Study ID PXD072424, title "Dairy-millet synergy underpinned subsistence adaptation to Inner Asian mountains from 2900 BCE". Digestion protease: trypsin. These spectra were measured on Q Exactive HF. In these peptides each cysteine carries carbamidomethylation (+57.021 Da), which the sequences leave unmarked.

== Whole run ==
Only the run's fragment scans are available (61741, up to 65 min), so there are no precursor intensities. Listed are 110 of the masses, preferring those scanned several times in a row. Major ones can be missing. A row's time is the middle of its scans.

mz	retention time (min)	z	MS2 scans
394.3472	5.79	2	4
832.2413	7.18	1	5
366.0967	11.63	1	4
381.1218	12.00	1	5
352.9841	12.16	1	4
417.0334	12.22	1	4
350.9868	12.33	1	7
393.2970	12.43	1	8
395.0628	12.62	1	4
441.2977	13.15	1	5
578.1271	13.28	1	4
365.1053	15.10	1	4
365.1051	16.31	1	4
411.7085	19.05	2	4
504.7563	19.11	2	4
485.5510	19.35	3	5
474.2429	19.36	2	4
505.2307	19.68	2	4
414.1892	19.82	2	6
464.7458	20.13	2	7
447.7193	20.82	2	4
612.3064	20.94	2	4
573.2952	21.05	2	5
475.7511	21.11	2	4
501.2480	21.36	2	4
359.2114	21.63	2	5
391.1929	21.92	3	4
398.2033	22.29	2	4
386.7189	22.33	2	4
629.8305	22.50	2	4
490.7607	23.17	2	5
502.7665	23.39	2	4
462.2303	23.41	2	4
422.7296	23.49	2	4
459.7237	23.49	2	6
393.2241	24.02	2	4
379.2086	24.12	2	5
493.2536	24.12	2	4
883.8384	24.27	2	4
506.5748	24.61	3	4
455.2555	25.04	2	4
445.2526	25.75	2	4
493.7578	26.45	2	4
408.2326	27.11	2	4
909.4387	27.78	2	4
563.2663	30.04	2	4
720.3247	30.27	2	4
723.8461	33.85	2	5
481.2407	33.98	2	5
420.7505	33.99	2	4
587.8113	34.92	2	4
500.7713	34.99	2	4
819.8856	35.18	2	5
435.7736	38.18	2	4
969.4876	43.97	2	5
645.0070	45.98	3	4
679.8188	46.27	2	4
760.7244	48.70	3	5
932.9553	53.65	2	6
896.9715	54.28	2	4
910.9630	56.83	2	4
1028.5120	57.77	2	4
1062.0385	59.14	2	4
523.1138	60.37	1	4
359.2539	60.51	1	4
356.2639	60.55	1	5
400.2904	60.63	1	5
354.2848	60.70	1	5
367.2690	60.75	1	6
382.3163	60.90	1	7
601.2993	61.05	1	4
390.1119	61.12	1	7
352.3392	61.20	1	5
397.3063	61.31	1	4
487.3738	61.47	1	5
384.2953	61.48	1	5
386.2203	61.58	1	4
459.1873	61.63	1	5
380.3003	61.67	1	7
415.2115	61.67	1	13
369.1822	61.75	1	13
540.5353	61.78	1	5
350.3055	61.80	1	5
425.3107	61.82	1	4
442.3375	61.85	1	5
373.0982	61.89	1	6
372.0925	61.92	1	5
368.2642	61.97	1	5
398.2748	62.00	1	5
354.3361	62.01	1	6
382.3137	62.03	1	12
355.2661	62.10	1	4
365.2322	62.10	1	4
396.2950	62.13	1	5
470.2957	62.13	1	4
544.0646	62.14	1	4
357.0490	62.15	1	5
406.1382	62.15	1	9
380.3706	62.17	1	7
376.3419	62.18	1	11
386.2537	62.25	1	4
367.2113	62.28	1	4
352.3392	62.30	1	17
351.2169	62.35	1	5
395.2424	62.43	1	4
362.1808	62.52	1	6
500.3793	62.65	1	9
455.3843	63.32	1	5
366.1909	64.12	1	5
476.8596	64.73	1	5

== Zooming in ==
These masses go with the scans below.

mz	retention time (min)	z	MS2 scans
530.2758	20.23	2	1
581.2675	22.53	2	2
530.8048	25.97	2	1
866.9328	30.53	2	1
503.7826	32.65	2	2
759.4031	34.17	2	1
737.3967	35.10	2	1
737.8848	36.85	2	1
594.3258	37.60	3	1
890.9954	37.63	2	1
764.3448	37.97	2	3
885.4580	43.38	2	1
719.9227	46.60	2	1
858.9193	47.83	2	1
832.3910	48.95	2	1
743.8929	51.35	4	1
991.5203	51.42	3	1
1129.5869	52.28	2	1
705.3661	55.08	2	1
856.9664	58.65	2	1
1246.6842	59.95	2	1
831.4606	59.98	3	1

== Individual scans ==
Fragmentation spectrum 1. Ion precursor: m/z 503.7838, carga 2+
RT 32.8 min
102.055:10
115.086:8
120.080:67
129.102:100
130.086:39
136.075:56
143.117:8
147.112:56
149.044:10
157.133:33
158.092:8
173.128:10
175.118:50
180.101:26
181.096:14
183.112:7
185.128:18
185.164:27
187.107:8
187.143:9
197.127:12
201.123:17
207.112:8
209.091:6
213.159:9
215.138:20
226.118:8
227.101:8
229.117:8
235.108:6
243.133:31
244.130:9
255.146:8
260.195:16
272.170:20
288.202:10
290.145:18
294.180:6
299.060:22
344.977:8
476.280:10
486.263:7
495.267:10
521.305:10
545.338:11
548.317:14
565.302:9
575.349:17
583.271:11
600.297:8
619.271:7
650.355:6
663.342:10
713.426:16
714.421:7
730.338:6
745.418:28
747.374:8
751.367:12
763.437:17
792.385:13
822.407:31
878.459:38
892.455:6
Assignments: 102.055 = immonium E | 120.080 = immonium F | 129.102 = y1-H2O | 130.086 = y1-NH3 | 147.112 = y1 | 226.118 = b2-H2O | 227.101 = b2-NH3 | 244.130 = b2 | 260.195 = y2 | 486.263 = b4 | 495.267 = precursor-NH3^2+ | 521.305 = y4 | 583.271 = b5-NH3 | 600.297 = b5 | 650.355 = y5 | 730.338 = b6-NH3 | 745.418 = y6-H2O | 747.374 = b6 | 763.437 = y6 | 878.459 = y7
ID: KDLENFLK
How sure: 99%
Alternatives: nothing close

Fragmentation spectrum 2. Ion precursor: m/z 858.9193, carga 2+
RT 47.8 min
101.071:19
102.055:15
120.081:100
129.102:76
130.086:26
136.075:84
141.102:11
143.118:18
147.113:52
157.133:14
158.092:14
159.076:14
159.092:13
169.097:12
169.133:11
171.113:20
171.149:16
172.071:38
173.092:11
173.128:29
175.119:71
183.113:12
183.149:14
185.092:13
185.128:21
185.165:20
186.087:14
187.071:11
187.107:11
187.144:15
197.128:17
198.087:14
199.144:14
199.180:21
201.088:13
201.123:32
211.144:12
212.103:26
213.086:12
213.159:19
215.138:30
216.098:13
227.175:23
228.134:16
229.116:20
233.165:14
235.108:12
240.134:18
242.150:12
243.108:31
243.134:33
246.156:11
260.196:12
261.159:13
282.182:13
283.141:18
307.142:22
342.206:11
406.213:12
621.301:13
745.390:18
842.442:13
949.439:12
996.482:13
Assignments: 101.071 = immonium Q | 120.081 = immonium F | 129.102 = y1-H2O | 130.086 = y1-NH3 | 136.075 = immonium Y | 147.113 = y1 | 172.071 = b2 | 243.108 = b3 | 307.142 = y2 | 406.213 = y3 | 621.301 = y5 | 996.482 = y8
ID: GNAYTTLFLDSQVCK
How sure: 99%
Alternatives: nothing close

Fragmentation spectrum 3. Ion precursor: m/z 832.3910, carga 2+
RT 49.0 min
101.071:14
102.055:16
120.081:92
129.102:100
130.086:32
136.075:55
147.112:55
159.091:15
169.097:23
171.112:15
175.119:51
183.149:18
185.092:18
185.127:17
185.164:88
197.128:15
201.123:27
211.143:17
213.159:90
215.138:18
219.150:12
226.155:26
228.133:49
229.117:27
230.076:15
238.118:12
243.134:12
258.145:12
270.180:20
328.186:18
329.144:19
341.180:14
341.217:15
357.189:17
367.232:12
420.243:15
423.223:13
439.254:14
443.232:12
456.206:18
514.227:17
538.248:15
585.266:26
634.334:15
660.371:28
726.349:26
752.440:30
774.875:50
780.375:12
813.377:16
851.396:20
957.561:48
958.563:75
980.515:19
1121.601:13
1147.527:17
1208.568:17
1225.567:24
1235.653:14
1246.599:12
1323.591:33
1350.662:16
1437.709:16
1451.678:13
Assignments: 102.055 = immonium E | 120.081 = immonium F | 129.102 = y1-H2O | 130.086 = y1-NH3 | 147.112 = y1 | 185.092 = a2 | 258.145 = y2-H2O | 341.180 = b3 | 423.223 = y3 | 456.206 = b4 | 538.248 = y4 | 726.349 = y12^2+ | 774.875 = y13^2+ | 780.375 = y6 | 1208.568 = y10 | 1323.591 = y11 | 1451.678 = y12
ID: DPKN[Deamidated]N[Deamidated]LEALEDFEK
How sure: 99%
Alternatives: nothing close

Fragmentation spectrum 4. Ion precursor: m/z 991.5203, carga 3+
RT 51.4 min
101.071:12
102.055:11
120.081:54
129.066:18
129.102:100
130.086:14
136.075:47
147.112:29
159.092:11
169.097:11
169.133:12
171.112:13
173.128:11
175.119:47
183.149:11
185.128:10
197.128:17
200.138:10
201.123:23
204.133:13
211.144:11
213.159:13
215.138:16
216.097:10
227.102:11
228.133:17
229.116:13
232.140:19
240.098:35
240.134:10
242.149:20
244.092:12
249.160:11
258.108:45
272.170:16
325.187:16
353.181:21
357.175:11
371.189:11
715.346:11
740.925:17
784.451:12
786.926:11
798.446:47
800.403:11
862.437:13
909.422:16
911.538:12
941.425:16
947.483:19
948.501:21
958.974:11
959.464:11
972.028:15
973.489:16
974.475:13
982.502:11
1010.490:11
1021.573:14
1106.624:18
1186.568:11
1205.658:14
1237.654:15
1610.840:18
Assignments: 101.071 = immonium Q | 102.055 = a1 | 120.081 = immonium F | 175.119 = y1 | 232.140 = y2 | 240.098 = b2-H2O | 258.108 = b2 | 353.181 = b3-H2O | 357.175 = internal LQD | 371.189 = b3 | 740.925 = y14^2+ | 784.451 = y15^2+ | 798.446 = y8 | 911.538 = y9 | 948.501 = y26^3+ | 972.028 = y18^2+ | 1021.573 = y19^2+ | 1106.624 = y21^2+ | 1205.658 = y23-CH4SO^2+ | 1237.654 = y23^2+
ID: EQLQDM[Oxidation]GLVDLFSPEKSKLPGIVAEGR
How sure: 90%
Alternatives: nothing close

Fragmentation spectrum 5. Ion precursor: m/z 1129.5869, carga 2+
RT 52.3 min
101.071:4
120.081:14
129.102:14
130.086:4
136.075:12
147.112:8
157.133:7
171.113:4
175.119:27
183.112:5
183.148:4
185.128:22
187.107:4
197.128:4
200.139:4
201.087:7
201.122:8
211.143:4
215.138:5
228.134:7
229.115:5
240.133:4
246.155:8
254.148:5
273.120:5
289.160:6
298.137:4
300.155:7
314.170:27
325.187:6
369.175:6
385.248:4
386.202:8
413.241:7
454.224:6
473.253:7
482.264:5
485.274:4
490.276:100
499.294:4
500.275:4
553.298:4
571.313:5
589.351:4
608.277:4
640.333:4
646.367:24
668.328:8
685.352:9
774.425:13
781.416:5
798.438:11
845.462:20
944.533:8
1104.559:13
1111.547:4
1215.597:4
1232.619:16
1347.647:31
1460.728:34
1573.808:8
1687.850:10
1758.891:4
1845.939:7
Assignments: 101.071 = immonium Q | 120.081 = immonium F | 157.133 = a2 | 171.113 = internal VA | 175.119 = y1 | 185.128 = b2 | 187.107 = internal VS | 197.128 = internal VP | 200.139 = internal NI-CO | 201.087 = internal AE | 228.134 = internal NI | 246.155 = y2 | 254.148 = internal GVP | 273.120 = internal SAN | 300.155 = internal AEV | 314.170 = b3 | 386.202 = internal SANI | 413.241 = b4 | 473.253 = y4-NH3 | 482.264 = b5-H2O | 490.276 = y4 | 500.275 = b5 | 553.298 = b6-H2O | 571.313 = b6 | 589.351 = y5 | 646.367 = y6 | 668.328 = b7-NH3 | 685.352 = b7 | 774.425 = y7 | 798.438 = b8 | 845.462 = y8 | 944.533 = y9 | 1104.559 = y10 | 1215.597 = y11-NH3 | 1232.619 = y11 | 1347.647 = y12 | 1460.728 = y13 | 1573.808 = y14 | 1687.850 = y15 | 1758.891 = y16 | 1845.939 = y17
ID: LAEVSANIIDQCVAQGVPFAR
How sure: 99%
Alternatives: nothing close

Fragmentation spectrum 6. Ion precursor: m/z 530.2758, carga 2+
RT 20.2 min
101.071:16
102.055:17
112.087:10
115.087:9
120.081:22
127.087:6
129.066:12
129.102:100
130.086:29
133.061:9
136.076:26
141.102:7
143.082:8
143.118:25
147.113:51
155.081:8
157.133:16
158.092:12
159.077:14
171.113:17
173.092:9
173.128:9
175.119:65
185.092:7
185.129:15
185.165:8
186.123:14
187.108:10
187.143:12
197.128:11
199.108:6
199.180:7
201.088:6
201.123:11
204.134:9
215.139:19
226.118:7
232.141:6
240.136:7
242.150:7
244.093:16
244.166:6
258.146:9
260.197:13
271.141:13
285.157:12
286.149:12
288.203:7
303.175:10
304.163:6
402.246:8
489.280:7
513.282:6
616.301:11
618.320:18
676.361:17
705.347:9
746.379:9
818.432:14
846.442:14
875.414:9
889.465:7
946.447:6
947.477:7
Assignments: 101.071 = immonium Q | 102.055 = immonium E | 112.087 = immonium R-NH3 | 157.133 = a2 | 158.092 = y1-NH3 | 175.119 = y1 | 185.129 = b2 | 232.141 = y2 | 286.149 = y3-NH3 | 303.175 = y3 | 402.246 = y4 | 618.320 = y6 | 746.379 = y7 | 875.414 = y8
ID: LAEQTDVAGR
How sure: 99%
Alternatives: nothing close

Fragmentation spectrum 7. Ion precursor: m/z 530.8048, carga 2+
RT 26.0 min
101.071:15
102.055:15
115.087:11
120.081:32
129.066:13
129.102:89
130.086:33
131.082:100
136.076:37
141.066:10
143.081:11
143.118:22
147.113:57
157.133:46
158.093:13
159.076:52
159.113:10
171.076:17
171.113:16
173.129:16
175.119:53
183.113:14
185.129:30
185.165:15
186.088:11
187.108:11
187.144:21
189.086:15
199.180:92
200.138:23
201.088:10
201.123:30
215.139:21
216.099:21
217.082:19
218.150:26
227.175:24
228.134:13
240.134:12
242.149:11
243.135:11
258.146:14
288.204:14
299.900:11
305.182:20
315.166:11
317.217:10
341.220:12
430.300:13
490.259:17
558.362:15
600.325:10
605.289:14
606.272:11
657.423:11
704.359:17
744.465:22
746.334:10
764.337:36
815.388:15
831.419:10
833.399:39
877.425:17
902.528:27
Assignments: 101.071 = immonium Q | 129.102 = y1-H2O | 130.086 = y1-NH3 | 131.082 = a2 | 141.066 = b2-H2O | 147.113 = y1 | 159.076 = b2 | 200.138 = y2-H2O | 201.123 = y2-NH3 | 216.099 = b3 | 218.150 = y2 | 315.166 = internal SVQ | 317.217 = y3 | 341.220 = internal VQL | 430.300 = y4 | 558.362 = y5 | 657.423 = y6 | 744.465 = y7 | 902.528 = y9
ID: SAGTSVQLVAK
How sure: 99%
Alternatives: nothing close

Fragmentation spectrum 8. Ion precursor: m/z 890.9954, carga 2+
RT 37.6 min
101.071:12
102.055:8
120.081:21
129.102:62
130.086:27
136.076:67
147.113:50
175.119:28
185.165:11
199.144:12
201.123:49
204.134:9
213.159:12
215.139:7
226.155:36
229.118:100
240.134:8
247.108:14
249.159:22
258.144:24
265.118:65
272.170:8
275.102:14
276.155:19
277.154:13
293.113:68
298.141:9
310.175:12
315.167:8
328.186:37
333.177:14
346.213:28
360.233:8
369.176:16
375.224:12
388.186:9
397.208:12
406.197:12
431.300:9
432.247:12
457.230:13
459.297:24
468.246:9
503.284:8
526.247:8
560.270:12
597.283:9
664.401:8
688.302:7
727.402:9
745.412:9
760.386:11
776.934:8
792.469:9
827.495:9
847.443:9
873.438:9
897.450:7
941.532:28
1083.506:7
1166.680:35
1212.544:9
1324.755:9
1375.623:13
Assignments: 101.071 = immonium Q | 102.055 = immonium E | 129.102 = y1-H2O | 130.086 = y1-NH3 | 147.113 = y1 | 201.123 = a2 | 229.118 = b2 | 258.144 = y2-H2O | 276.155 = y2 | 310.175 = b3-H2O | 328.186 = b3 | 375.224 = y3 | 457.230 = b4 | 503.284 = y4 | 526.247 = b5-H2O | 597.283 = b6-H2O | 664.401 = internal PKPVLE | 727.402 = y13^2+ | 745.412 = y6 | 776.934 = y14^2+ | 941.532 = y8 | 1166.680 = y10 | 1324.755 = y12
ID: DLVESAPKPVLEQVEK
How sure: 99%
Alternatives: nothing close

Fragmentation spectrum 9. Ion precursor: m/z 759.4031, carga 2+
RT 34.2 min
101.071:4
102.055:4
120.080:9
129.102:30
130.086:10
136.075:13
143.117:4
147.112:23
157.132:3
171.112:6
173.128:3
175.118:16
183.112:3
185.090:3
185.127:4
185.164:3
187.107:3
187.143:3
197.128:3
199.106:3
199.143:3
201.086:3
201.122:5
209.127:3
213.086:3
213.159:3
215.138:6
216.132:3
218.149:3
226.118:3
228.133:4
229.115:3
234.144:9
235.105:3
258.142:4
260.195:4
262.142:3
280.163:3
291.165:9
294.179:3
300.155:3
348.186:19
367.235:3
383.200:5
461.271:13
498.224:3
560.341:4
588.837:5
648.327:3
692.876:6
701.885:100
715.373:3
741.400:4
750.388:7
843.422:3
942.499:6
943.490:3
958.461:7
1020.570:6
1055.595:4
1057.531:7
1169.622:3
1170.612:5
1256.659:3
Assignments: 102.055 = immonium E | 129.102 = y1-H2O | 130.086 = y1-NH3 | 136.075 = immonium Y | 143.117 = internal LG-CO | 147.112 = y1 | 171.112 = internal LG | 173.128 = internal TV-CO | 183.112 = internal TV-H2O | 185.090 = a2 | 185.164 = internal VL-CO | 199.143 = internal VV | 201.122 = internal TV | 213.086 = b2 | 213.159 = internal VL | 216.132 = y2-H2O | 228.133 = internal LGG | 234.144 = y2 | 291.165 = y3 | 348.186 = y4 | 383.200 = internal PER | 461.271 = y5 | 498.224 = b4 | 560.341 = y6 | 588.837 = y11^2+ | 692.876 = y13-H2O^2+ | 701.885 = y13^2+ | 750.388 = precursor-H2O^2+ | 958.461 = b8 | 1020.570 = y10 | 1057.531 = b9 | 1170.612 = b10
ID: DPERPYTVVLGGSK
How sure: 99%
Alternatives: nothing close

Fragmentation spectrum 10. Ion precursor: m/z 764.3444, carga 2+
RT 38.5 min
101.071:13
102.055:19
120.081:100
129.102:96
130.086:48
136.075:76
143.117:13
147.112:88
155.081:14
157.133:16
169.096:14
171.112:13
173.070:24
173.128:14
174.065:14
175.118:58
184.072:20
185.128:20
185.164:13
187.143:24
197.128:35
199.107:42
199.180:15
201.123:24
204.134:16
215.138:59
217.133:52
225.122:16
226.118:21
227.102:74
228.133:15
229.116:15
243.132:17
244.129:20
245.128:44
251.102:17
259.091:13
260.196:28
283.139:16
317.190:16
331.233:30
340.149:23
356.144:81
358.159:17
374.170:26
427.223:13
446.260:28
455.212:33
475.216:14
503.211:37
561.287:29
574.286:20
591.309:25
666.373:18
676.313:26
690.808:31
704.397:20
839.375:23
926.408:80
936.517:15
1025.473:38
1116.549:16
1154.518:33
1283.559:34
Assignments: 102.055 = immonium E | 120.081 = immonium F | 129.102 = y1-H2O | 130.086 = y1-NH3 | 136.075 = immonium Y | 147.112 = y1 | 157.133 = internal AI-CO | 185.128 = internal AI | 199.107 = internal PE-CO | 201.123 = internal EV-CO | 217.133 = a2 | 227.102 = internal PE | 229.116 = internal EV | 245.128 = b2 | 251.102 = internal SY | 259.091 = internal EE | 260.196 = y2 | 331.233 = y3 | 340.149 = internal EEV-H2O | 356.144 = internal PEE | 358.159 = internal EEV | 374.170 = b3 | 446.260 = y4 | 455.212 = internal PEEV | 475.216 = a4 | 503.211 = b4 | 561.287 = y5 | 676.313 = y6 | 690.808 = y12^2+ | 839.375 = y7 | 926.408 = y8 | 1025.473 = y9 | 1154.518 = y10 | 1283.559 = y11
ID: FPEEVSYDDDAIK
How sure: 99%
Alternatives: nothing close

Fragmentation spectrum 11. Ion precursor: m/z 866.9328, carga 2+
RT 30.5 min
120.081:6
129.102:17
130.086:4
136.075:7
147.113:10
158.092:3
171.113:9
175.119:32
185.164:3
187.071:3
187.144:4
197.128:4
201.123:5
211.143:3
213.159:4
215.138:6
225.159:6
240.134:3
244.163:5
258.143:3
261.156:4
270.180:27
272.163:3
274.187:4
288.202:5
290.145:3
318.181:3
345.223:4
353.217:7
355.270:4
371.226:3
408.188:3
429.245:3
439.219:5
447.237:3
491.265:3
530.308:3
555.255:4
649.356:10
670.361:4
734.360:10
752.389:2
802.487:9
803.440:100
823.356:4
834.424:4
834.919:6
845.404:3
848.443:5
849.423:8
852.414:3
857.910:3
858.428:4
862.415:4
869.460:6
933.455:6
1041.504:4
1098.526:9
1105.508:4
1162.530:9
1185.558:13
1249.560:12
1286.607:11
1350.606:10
Assignments: 158.092 = y1-NH3 | 171.113 = b2 | 175.119 = y1 | 270.180 = b3 | 274.187 = y2 | 345.223 = y3 | 371.226 = internal GVLT | 530.308 = y5 | 670.361 = y7-CH4SO | 734.360 = y7 | 858.428 = precursor-NH3^2+ | 862.415 = y8 | 869.460 = y9-CH4SO | 933.455 = y9 | 1041.504 = y11-CH4SO | 1098.526 = y12-CH4SO | 1105.508 = y11 | 1162.530 = y12 | 1185.558 = b13-H2O | 1249.560 = y13 | 1286.607 = y14-CH4SO | 1350.606 = y14
ID: IGVLTSGGDAQGM[Oxidation]NAAVR
How sure: 99%
Alternatives: nothing close

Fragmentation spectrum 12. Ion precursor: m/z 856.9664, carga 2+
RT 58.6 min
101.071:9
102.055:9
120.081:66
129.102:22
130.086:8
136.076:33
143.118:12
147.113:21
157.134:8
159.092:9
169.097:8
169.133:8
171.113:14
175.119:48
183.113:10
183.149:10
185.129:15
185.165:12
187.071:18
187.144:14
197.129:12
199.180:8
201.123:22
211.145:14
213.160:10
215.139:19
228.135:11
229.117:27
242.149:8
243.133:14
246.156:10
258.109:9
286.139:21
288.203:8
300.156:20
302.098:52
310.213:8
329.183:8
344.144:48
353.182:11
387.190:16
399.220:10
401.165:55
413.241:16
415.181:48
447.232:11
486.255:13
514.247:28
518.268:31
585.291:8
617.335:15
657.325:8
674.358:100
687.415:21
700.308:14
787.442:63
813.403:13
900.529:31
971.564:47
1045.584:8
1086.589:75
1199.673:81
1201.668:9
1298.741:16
Assignments: 143.118 = internal AV-CO | 157.134 = internal AL-CO | 171.113 = internal AV | 175.119 = y1 | 185.129 = internal AL | 185.165 = internal VI-CO | 187.071 = internal DA | 201.123 = a2 | 213.160 = internal VI | 228.135 = internal GVA | 229.117 = b2 | 246.156 = y2 | 286.139 = internal DAV | 300.156 = internal IDA | 302.098 = internal DDA | 344.144 = b3 | 387.190 = a4 | 399.220 = internal DAVI | 401.165 = internal DDAV | 413.241 = internal IDAL | 415.181 = b4 | 447.232 = y4 | 486.255 = a5 | 514.247 = b5 | 518.268 = y5 | 617.335 = y6 | 657.325 = y7-NH3 | 674.358 = y7 | 787.442 = y8 | 813.403 = b8 | 900.529 = y9 | 971.564 = y10 | 1086.589 = y11 | 1199.673 = y12 | 1298.741 = y13
ID: IDDAVIDALIGVANSAR
How sure: 99%
Alternatives: nothing close

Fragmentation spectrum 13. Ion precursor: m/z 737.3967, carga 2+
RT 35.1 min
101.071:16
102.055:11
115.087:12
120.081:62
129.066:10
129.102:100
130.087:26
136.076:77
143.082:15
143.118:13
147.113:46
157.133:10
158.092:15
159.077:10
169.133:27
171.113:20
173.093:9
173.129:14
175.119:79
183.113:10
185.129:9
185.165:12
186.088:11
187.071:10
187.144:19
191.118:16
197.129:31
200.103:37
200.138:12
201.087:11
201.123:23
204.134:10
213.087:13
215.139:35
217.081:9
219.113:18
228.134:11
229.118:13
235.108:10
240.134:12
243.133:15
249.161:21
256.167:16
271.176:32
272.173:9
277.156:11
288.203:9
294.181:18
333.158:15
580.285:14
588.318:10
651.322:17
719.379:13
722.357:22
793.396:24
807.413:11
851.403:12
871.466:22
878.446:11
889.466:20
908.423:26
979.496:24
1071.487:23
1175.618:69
Assignments: 101.071 = immonium Q | 115.087 = a2 | 120.081 = immonium F | 143.082 = b2 | 158.092 = y1-NH3 | 175.119 = y1 | 200.103 = b3 | 228.134 = internal AGV | 333.158 = internal FQG | 588.318 = y11^2+ | 807.413 = y7 | 878.446 = y8 | 979.496 = y9 | 1175.618 = y11
ID: AAGVPVTAFQGNVSR
How sure: 99%
Alternatives: nothing close

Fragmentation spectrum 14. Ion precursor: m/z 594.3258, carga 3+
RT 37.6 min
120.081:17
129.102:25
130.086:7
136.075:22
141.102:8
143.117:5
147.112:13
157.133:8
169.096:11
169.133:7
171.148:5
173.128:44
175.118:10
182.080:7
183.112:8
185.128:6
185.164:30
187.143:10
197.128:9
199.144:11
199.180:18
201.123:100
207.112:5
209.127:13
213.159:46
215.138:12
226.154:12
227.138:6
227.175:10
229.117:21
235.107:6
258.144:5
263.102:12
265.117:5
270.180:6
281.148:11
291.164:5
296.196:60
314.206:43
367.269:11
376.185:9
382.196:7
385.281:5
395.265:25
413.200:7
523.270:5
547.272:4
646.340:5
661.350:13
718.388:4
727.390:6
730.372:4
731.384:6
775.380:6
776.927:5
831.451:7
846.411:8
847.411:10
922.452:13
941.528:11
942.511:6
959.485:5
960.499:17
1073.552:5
The same neutral mass as scan 8, in a different charge state and at about the same time. Recurring here: that scan's b2, y1, y8, y13^2+ and y14^2+.
Assignments: 129.102 = y1-H2O | 130.086 = y1-NH3 | 147.112 = y1 | 201.123 = a2 | 229.117 = b2 | 258.144 = y2-H2O | 718.388 = y13-H2O^2+ | 727.390 = y13^2+ | 776.927 = y14^2+ | 941.528 = y8
ID: DLVESAPKPVLEQVEK
How sure: 90%
Alternatives: nothing close

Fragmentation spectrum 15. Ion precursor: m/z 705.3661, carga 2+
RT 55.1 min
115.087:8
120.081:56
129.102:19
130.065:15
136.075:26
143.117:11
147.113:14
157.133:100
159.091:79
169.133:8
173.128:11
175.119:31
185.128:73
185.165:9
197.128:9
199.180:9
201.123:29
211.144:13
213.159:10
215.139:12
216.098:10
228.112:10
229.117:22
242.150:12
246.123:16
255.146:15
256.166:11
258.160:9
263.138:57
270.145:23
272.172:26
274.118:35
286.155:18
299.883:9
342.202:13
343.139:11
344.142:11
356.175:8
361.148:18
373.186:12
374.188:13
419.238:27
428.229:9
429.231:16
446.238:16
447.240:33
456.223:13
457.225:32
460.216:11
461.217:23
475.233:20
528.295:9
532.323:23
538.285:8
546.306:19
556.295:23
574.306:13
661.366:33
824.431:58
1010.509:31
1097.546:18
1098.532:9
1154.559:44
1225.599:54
Assignments: 120.081 = immonium F | 136.075 = immonium Y | 157.133 = a2 | 159.091 = immonium W | 175.119 = y1 | 185.128 = b2 | 216.098 = internal AGS | 242.150 = internal LAG | 246.123 = internal SW-CO | 255.146 = y2-NH3 | 256.166 = b3 | 272.172 = y2 | 274.118 = internal SW | 419.238 = y3 | 532.323 = y4 | 661.366 = y5 | 824.431 = y6 | 1010.509 = y7 | 1097.546 = y8 | 1154.559 = y9 | 1225.599 = y10
ID: ALAGSWYEIFPR
How sure: 99%
Alternatives: nothing close

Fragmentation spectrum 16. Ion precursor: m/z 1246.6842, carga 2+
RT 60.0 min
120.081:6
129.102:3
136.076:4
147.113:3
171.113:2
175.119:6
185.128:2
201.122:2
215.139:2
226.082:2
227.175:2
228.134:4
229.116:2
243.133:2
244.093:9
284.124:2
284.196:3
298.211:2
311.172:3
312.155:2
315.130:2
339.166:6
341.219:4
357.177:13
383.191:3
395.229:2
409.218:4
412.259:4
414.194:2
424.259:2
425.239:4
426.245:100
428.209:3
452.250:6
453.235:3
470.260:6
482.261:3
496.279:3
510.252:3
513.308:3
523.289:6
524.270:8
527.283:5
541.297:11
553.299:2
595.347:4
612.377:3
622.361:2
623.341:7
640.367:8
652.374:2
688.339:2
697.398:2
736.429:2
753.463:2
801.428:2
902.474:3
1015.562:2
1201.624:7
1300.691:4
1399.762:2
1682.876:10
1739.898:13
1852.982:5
Assignments: 120.081 = immonium F | 171.113 = internal AV | 175.119 = y1 | 185.128 = internal LA | 215.139 = internal LT | 226.082 = b2-H2O | 227.175 = internal LL | 228.134 = internal NL | 243.133 = internal EL | 244.093 = b2 | 284.124 = internal PGE | 284.196 = internal LAV | 298.211 = internal LLA | 339.166 = b3-H2O | 341.219 = internal NLL | 357.177 = b3 | 383.191 = internal PGEV | 409.218 = y4-NH3 | 426.245 = y4 | 452.250 = b4-H2O | 453.235 = b4-NH3 | 470.260 = b4 | 482.261 = internal PGEVV | 523.289 = b5-H2O | 524.270 = b5-NH3 | 541.297 = b5 | 612.377 = a6 | 622.361 = b6-H2O | 623.341 = b6-NH3 | 640.367 = b6 | 688.339 = y6 | 736.429 = b7-NH3 | 801.428 = y7 | 902.474 = y8 | 1015.562 = y9 | 1201.624 = y11 | 1300.691 = y12 | 1399.762 = y13 | 1682.876 = y16 | 1739.898 = y17 | 1852.982 = y18
ID: ENLLAVLGPGEVVGELTLFDPGPR
How sure: 90%
Alternatives: nothing close

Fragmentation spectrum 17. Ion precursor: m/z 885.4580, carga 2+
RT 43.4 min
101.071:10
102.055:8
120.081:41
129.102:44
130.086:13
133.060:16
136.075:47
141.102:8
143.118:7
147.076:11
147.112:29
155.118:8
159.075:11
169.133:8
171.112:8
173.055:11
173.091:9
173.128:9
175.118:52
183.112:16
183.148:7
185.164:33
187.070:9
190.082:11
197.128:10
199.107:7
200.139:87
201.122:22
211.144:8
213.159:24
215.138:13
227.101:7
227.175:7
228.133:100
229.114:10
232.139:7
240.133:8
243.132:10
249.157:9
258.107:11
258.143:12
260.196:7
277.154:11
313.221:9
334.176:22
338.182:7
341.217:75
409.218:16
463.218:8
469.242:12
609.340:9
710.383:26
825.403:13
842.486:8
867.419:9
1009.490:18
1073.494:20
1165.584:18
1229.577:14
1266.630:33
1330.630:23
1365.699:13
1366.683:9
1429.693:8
Assignments: 136.075 = immonium Y | 159.075 = internal TG | 173.128 = internal VT-CO | 175.118 = y1 | 183.112 = internal VT-H2O | 185.164 = internal LV-CO | 200.139 = a2 | 201.122 = internal VT | 213.159 = internal LV | 227.175 = internal IL | 228.133 = b2 | 240.133 = internal VTG-H2O | 258.143 = internal VTG | 313.221 = a3 | 338.182 = y2 | 341.217 = b3 | 409.218 = y3 | 609.340 = y5 | 710.383 = y6 | 825.403 = y7 | 1009.490 = y9-CH4SO | 1073.494 = y9 | 1165.584 = y11-CH4SO | 1229.577 = y11 | 1266.630 = y12-CH4SO | 1330.630 = y12 | 1365.699 = y13-CH4SO | 1429.693 = y13
ID: NILVTGVTM[Oxidation]DTSIAYR
How sure: 99%
Alternatives: nothing close

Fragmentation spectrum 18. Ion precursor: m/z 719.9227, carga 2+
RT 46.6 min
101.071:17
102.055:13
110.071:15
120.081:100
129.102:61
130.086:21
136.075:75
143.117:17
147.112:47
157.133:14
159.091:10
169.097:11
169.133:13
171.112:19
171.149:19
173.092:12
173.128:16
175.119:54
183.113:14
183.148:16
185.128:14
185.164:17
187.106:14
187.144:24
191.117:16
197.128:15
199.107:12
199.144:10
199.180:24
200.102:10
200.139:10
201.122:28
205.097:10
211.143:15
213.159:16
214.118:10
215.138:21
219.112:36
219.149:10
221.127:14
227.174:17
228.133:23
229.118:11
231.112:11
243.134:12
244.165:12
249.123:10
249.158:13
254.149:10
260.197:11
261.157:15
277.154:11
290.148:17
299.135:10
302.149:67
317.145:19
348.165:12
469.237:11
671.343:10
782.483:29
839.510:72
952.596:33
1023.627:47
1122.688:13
Assignments: 101.071 = immonium Q | 175.119 = y1 | 228.133 = internal GAV | 254.149 = internal GPV | 299.135 = b4-H2O | 317.145 = b4 | 469.237 = b6-H2O | 782.483 = y7 | 839.510 = y8 | 952.596 = y9 | 1023.627 = y10 | 1122.688 = y11
ID: TSGAVAIGPVLQGLR
How sure: 90%
Alternatives: nothing close

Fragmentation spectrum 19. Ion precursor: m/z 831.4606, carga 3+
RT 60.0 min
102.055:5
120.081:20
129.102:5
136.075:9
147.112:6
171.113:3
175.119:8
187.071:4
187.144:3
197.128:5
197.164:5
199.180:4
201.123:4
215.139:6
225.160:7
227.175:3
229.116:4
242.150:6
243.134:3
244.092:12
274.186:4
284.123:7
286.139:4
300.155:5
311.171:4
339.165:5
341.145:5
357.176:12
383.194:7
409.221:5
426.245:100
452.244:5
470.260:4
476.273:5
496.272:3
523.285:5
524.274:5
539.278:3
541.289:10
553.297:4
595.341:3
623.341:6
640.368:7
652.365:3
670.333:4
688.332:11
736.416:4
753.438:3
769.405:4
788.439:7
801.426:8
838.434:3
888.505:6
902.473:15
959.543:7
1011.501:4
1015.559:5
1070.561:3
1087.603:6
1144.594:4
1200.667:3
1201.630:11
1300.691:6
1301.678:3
Same neutral mass as scan 16, at another charge and at about the same time. The peaks in common include scan 16's y1, y4, y6, y7, y8, y9, y11 and y12.
Assignments: 102.055 = a1 | 120.081 = immonium F | 171.113 = internal AV | 175.119 = y1 | 187.071 = internal GE | 187.144 = internal LT-CO | 197.128 = internal LT-H2O | 199.180 = internal LL-CO | 201.123 = internal EV-CO | 215.139 = internal LT | 227.175 = internal LL | 229.116 = internal EV | 243.134 = internal EL | 244.092 = b2 | 284.123 = internal PGE | 286.139 = internal GEV | 300.155 = internal GEL | 339.165 = b3-H2O | 341.145 = internal GPGE | 357.176 = b3 | 383.194 = internal PGEV | 409.221 = y4-NH3 | 426.245 = y4 | 452.244 = b4-H2O | 470.260 = b4 | 523.285 = b5-H2O | 524.274 = b5-NH3 | 539.278 = internal PGEVVG | 541.289 = b5 | 623.341 = b6-NH3 | 640.368 = b6 | 670.333 = y6-H2O | 688.332 = y6 | 736.416 = b7-NH3 | 753.438 = b7 | 788.439 = y23^3+ | 801.426 = y7 | 902.473 = y8 | 1015.559 = y9 | 1144.594 = y10 | 1201.630 = y11 | 1300.691 = y12
ID: ENLLAVLGPGEVVGELTLFDPGPR
How sure: 90%
Alternatives: nothing close

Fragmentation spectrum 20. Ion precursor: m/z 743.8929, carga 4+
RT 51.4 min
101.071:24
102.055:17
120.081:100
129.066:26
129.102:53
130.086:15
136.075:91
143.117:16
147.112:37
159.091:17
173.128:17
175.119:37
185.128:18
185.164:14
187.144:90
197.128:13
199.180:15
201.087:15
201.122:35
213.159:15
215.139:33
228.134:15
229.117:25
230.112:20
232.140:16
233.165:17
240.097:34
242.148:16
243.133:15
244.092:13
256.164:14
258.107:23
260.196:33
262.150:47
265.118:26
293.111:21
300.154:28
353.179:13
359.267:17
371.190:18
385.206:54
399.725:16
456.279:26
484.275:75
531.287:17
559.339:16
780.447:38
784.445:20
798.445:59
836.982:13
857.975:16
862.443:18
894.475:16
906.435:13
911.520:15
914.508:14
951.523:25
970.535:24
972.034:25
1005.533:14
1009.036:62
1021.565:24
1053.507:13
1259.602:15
Same neutral mass as scan 4, in a different charge state and at about the same time. Shared peaks include scan 4's b3, y1, y2, y8, y9, y15^2+, y18^2+ and y19^2+.
Assignments: 101.071 = immonium Q | 102.055 = a1 | 120.081 = immonium F | 175.119 = y1 | 230.112 = a2 | 232.140 = y2 | 240.097 = b2-H2O | 258.107 = b2 | 300.154 = internal VAE | 353.179 = b3-H2O | 371.190 = b3 | 385.206 = internal GLVD | 399.725 = y8^2+ | 531.287 = y5 | 784.445 = y15^2+ | 798.445 = y8 | 857.975 = y16^2+ | 911.520 = y9 | 914.508 = y17^2+ | 972.034 = y18^2+ | 1021.565 = y19^2+
ID: EQLQDM[Oxidation]GLVDLFSPEKSKLPGIVAEGR
How sure: 90%
Alternatives: nothing close

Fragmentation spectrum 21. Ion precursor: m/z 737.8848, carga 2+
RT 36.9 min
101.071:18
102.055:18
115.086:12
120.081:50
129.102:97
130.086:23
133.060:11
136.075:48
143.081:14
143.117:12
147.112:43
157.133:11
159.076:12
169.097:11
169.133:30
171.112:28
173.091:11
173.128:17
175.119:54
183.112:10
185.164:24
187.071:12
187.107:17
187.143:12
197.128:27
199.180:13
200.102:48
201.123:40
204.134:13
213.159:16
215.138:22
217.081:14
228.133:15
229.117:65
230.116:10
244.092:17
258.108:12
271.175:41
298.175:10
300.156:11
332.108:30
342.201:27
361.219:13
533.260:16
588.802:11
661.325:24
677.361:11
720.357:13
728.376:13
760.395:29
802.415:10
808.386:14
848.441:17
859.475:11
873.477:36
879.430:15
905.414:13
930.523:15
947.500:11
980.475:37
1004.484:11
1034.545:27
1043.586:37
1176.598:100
Relative to scan 13, the neutral mass is about 0.98 Da heavier. Shared peaks include scan 13's b2, b3 and y1. Moved by the same mass, divided by the ion's charge: scan 13's y7 to 808.386, y8 to 879.430, y9 to 980.475, y11 to 1176.598, y11^2+ to 588.802.
Assignments: 101.071 = immonium Q | 115.086 = a2 | 120.081 = immonium F | 143.081 = b2 | 175.119 = y1 | 200.102 = b3 | 228.133 = internal AGV | 298.175 = internal PVT | 361.219 = y3 | 588.802 = y11^2+ | 661.325 = y6 | 808.386 = y7 | 879.430 = y8 | 980.475 = y9 | 1176.598 = y11
ID: AAGVPVTAFQGN[Deamidated]VSR
How sure: 95%
Alternatives: nothing close

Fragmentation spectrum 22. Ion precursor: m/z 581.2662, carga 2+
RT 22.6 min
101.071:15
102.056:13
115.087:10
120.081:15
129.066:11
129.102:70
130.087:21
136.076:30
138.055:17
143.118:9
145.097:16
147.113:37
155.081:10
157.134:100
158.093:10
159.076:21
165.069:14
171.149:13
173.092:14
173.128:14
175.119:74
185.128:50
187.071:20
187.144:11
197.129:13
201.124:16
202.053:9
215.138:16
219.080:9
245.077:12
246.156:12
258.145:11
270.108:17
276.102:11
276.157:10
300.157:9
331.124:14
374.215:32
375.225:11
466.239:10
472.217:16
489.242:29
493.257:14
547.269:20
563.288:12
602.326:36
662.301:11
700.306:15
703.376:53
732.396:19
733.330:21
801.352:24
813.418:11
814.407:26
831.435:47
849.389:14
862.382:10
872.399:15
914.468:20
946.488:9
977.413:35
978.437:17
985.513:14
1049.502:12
Assignments: 102.056 = immonium E | 129.102 = y1-H2O | 130.087 = y1-NH3 | 147.113 = y1 | 157.134 = a2 | 185.128 = b2 | 258.145 = y2-H2O | 276.157 = y2 | 300.157 = b3 | 375.225 = y3 | 547.269 = y5 | 662.301 = y6 | 733.330 = y7 | 862.382 = y8 | 977.413 = y9
ID: ALDEAN[Deamidated]GDVEK
How sure: 99%
Alternatives: nothing close

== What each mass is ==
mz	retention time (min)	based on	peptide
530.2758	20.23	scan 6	LAEQTDVAGR
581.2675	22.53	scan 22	ALDEAN[Deamidated]GDVEK
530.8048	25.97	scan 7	SAGTSVQLVAK
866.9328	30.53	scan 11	IGVLTSGGDAQGM[Oxidation]NAAVR
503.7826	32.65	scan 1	KDLENFLK
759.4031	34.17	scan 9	DPERPYTVVLGGSK
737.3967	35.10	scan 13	AAGVPVTAFQGNVSR
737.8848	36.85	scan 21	AAGVPVTAFQGN[Deamidated]VSR
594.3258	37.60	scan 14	DLVESAPKPVLEQVEK
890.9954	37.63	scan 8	DLVESAPKPVLEQVEK
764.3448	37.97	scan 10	FPEEVSYDDDAIK
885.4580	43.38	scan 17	NILVTGVTM[Oxidation]DTSIAYR
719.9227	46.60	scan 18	TSGAVAIGPVLQGLR
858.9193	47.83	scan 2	GNAYTTLFLDSQVCK
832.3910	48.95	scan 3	DPKN[Deamidated]N[Deamidated]LEALEDFEK
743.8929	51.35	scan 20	EQLQDM[Oxidation]GLVDLFSPEKSKLPGIVAEGR
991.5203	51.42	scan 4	EQLQDM[Oxidation]GLVDLFSPEKSKLPGIVAEGR
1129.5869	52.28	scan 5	LAEVSANIIDQCVAQGVPFAR
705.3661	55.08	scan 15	ALAGSWYEIFPR
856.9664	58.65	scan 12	IDDAVIDALIGVANSAR
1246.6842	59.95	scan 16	ENLLAVLGPGEVVGELTLFDPGPR
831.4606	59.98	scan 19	ENLLAVLGPGEVVGELTLFDPGPR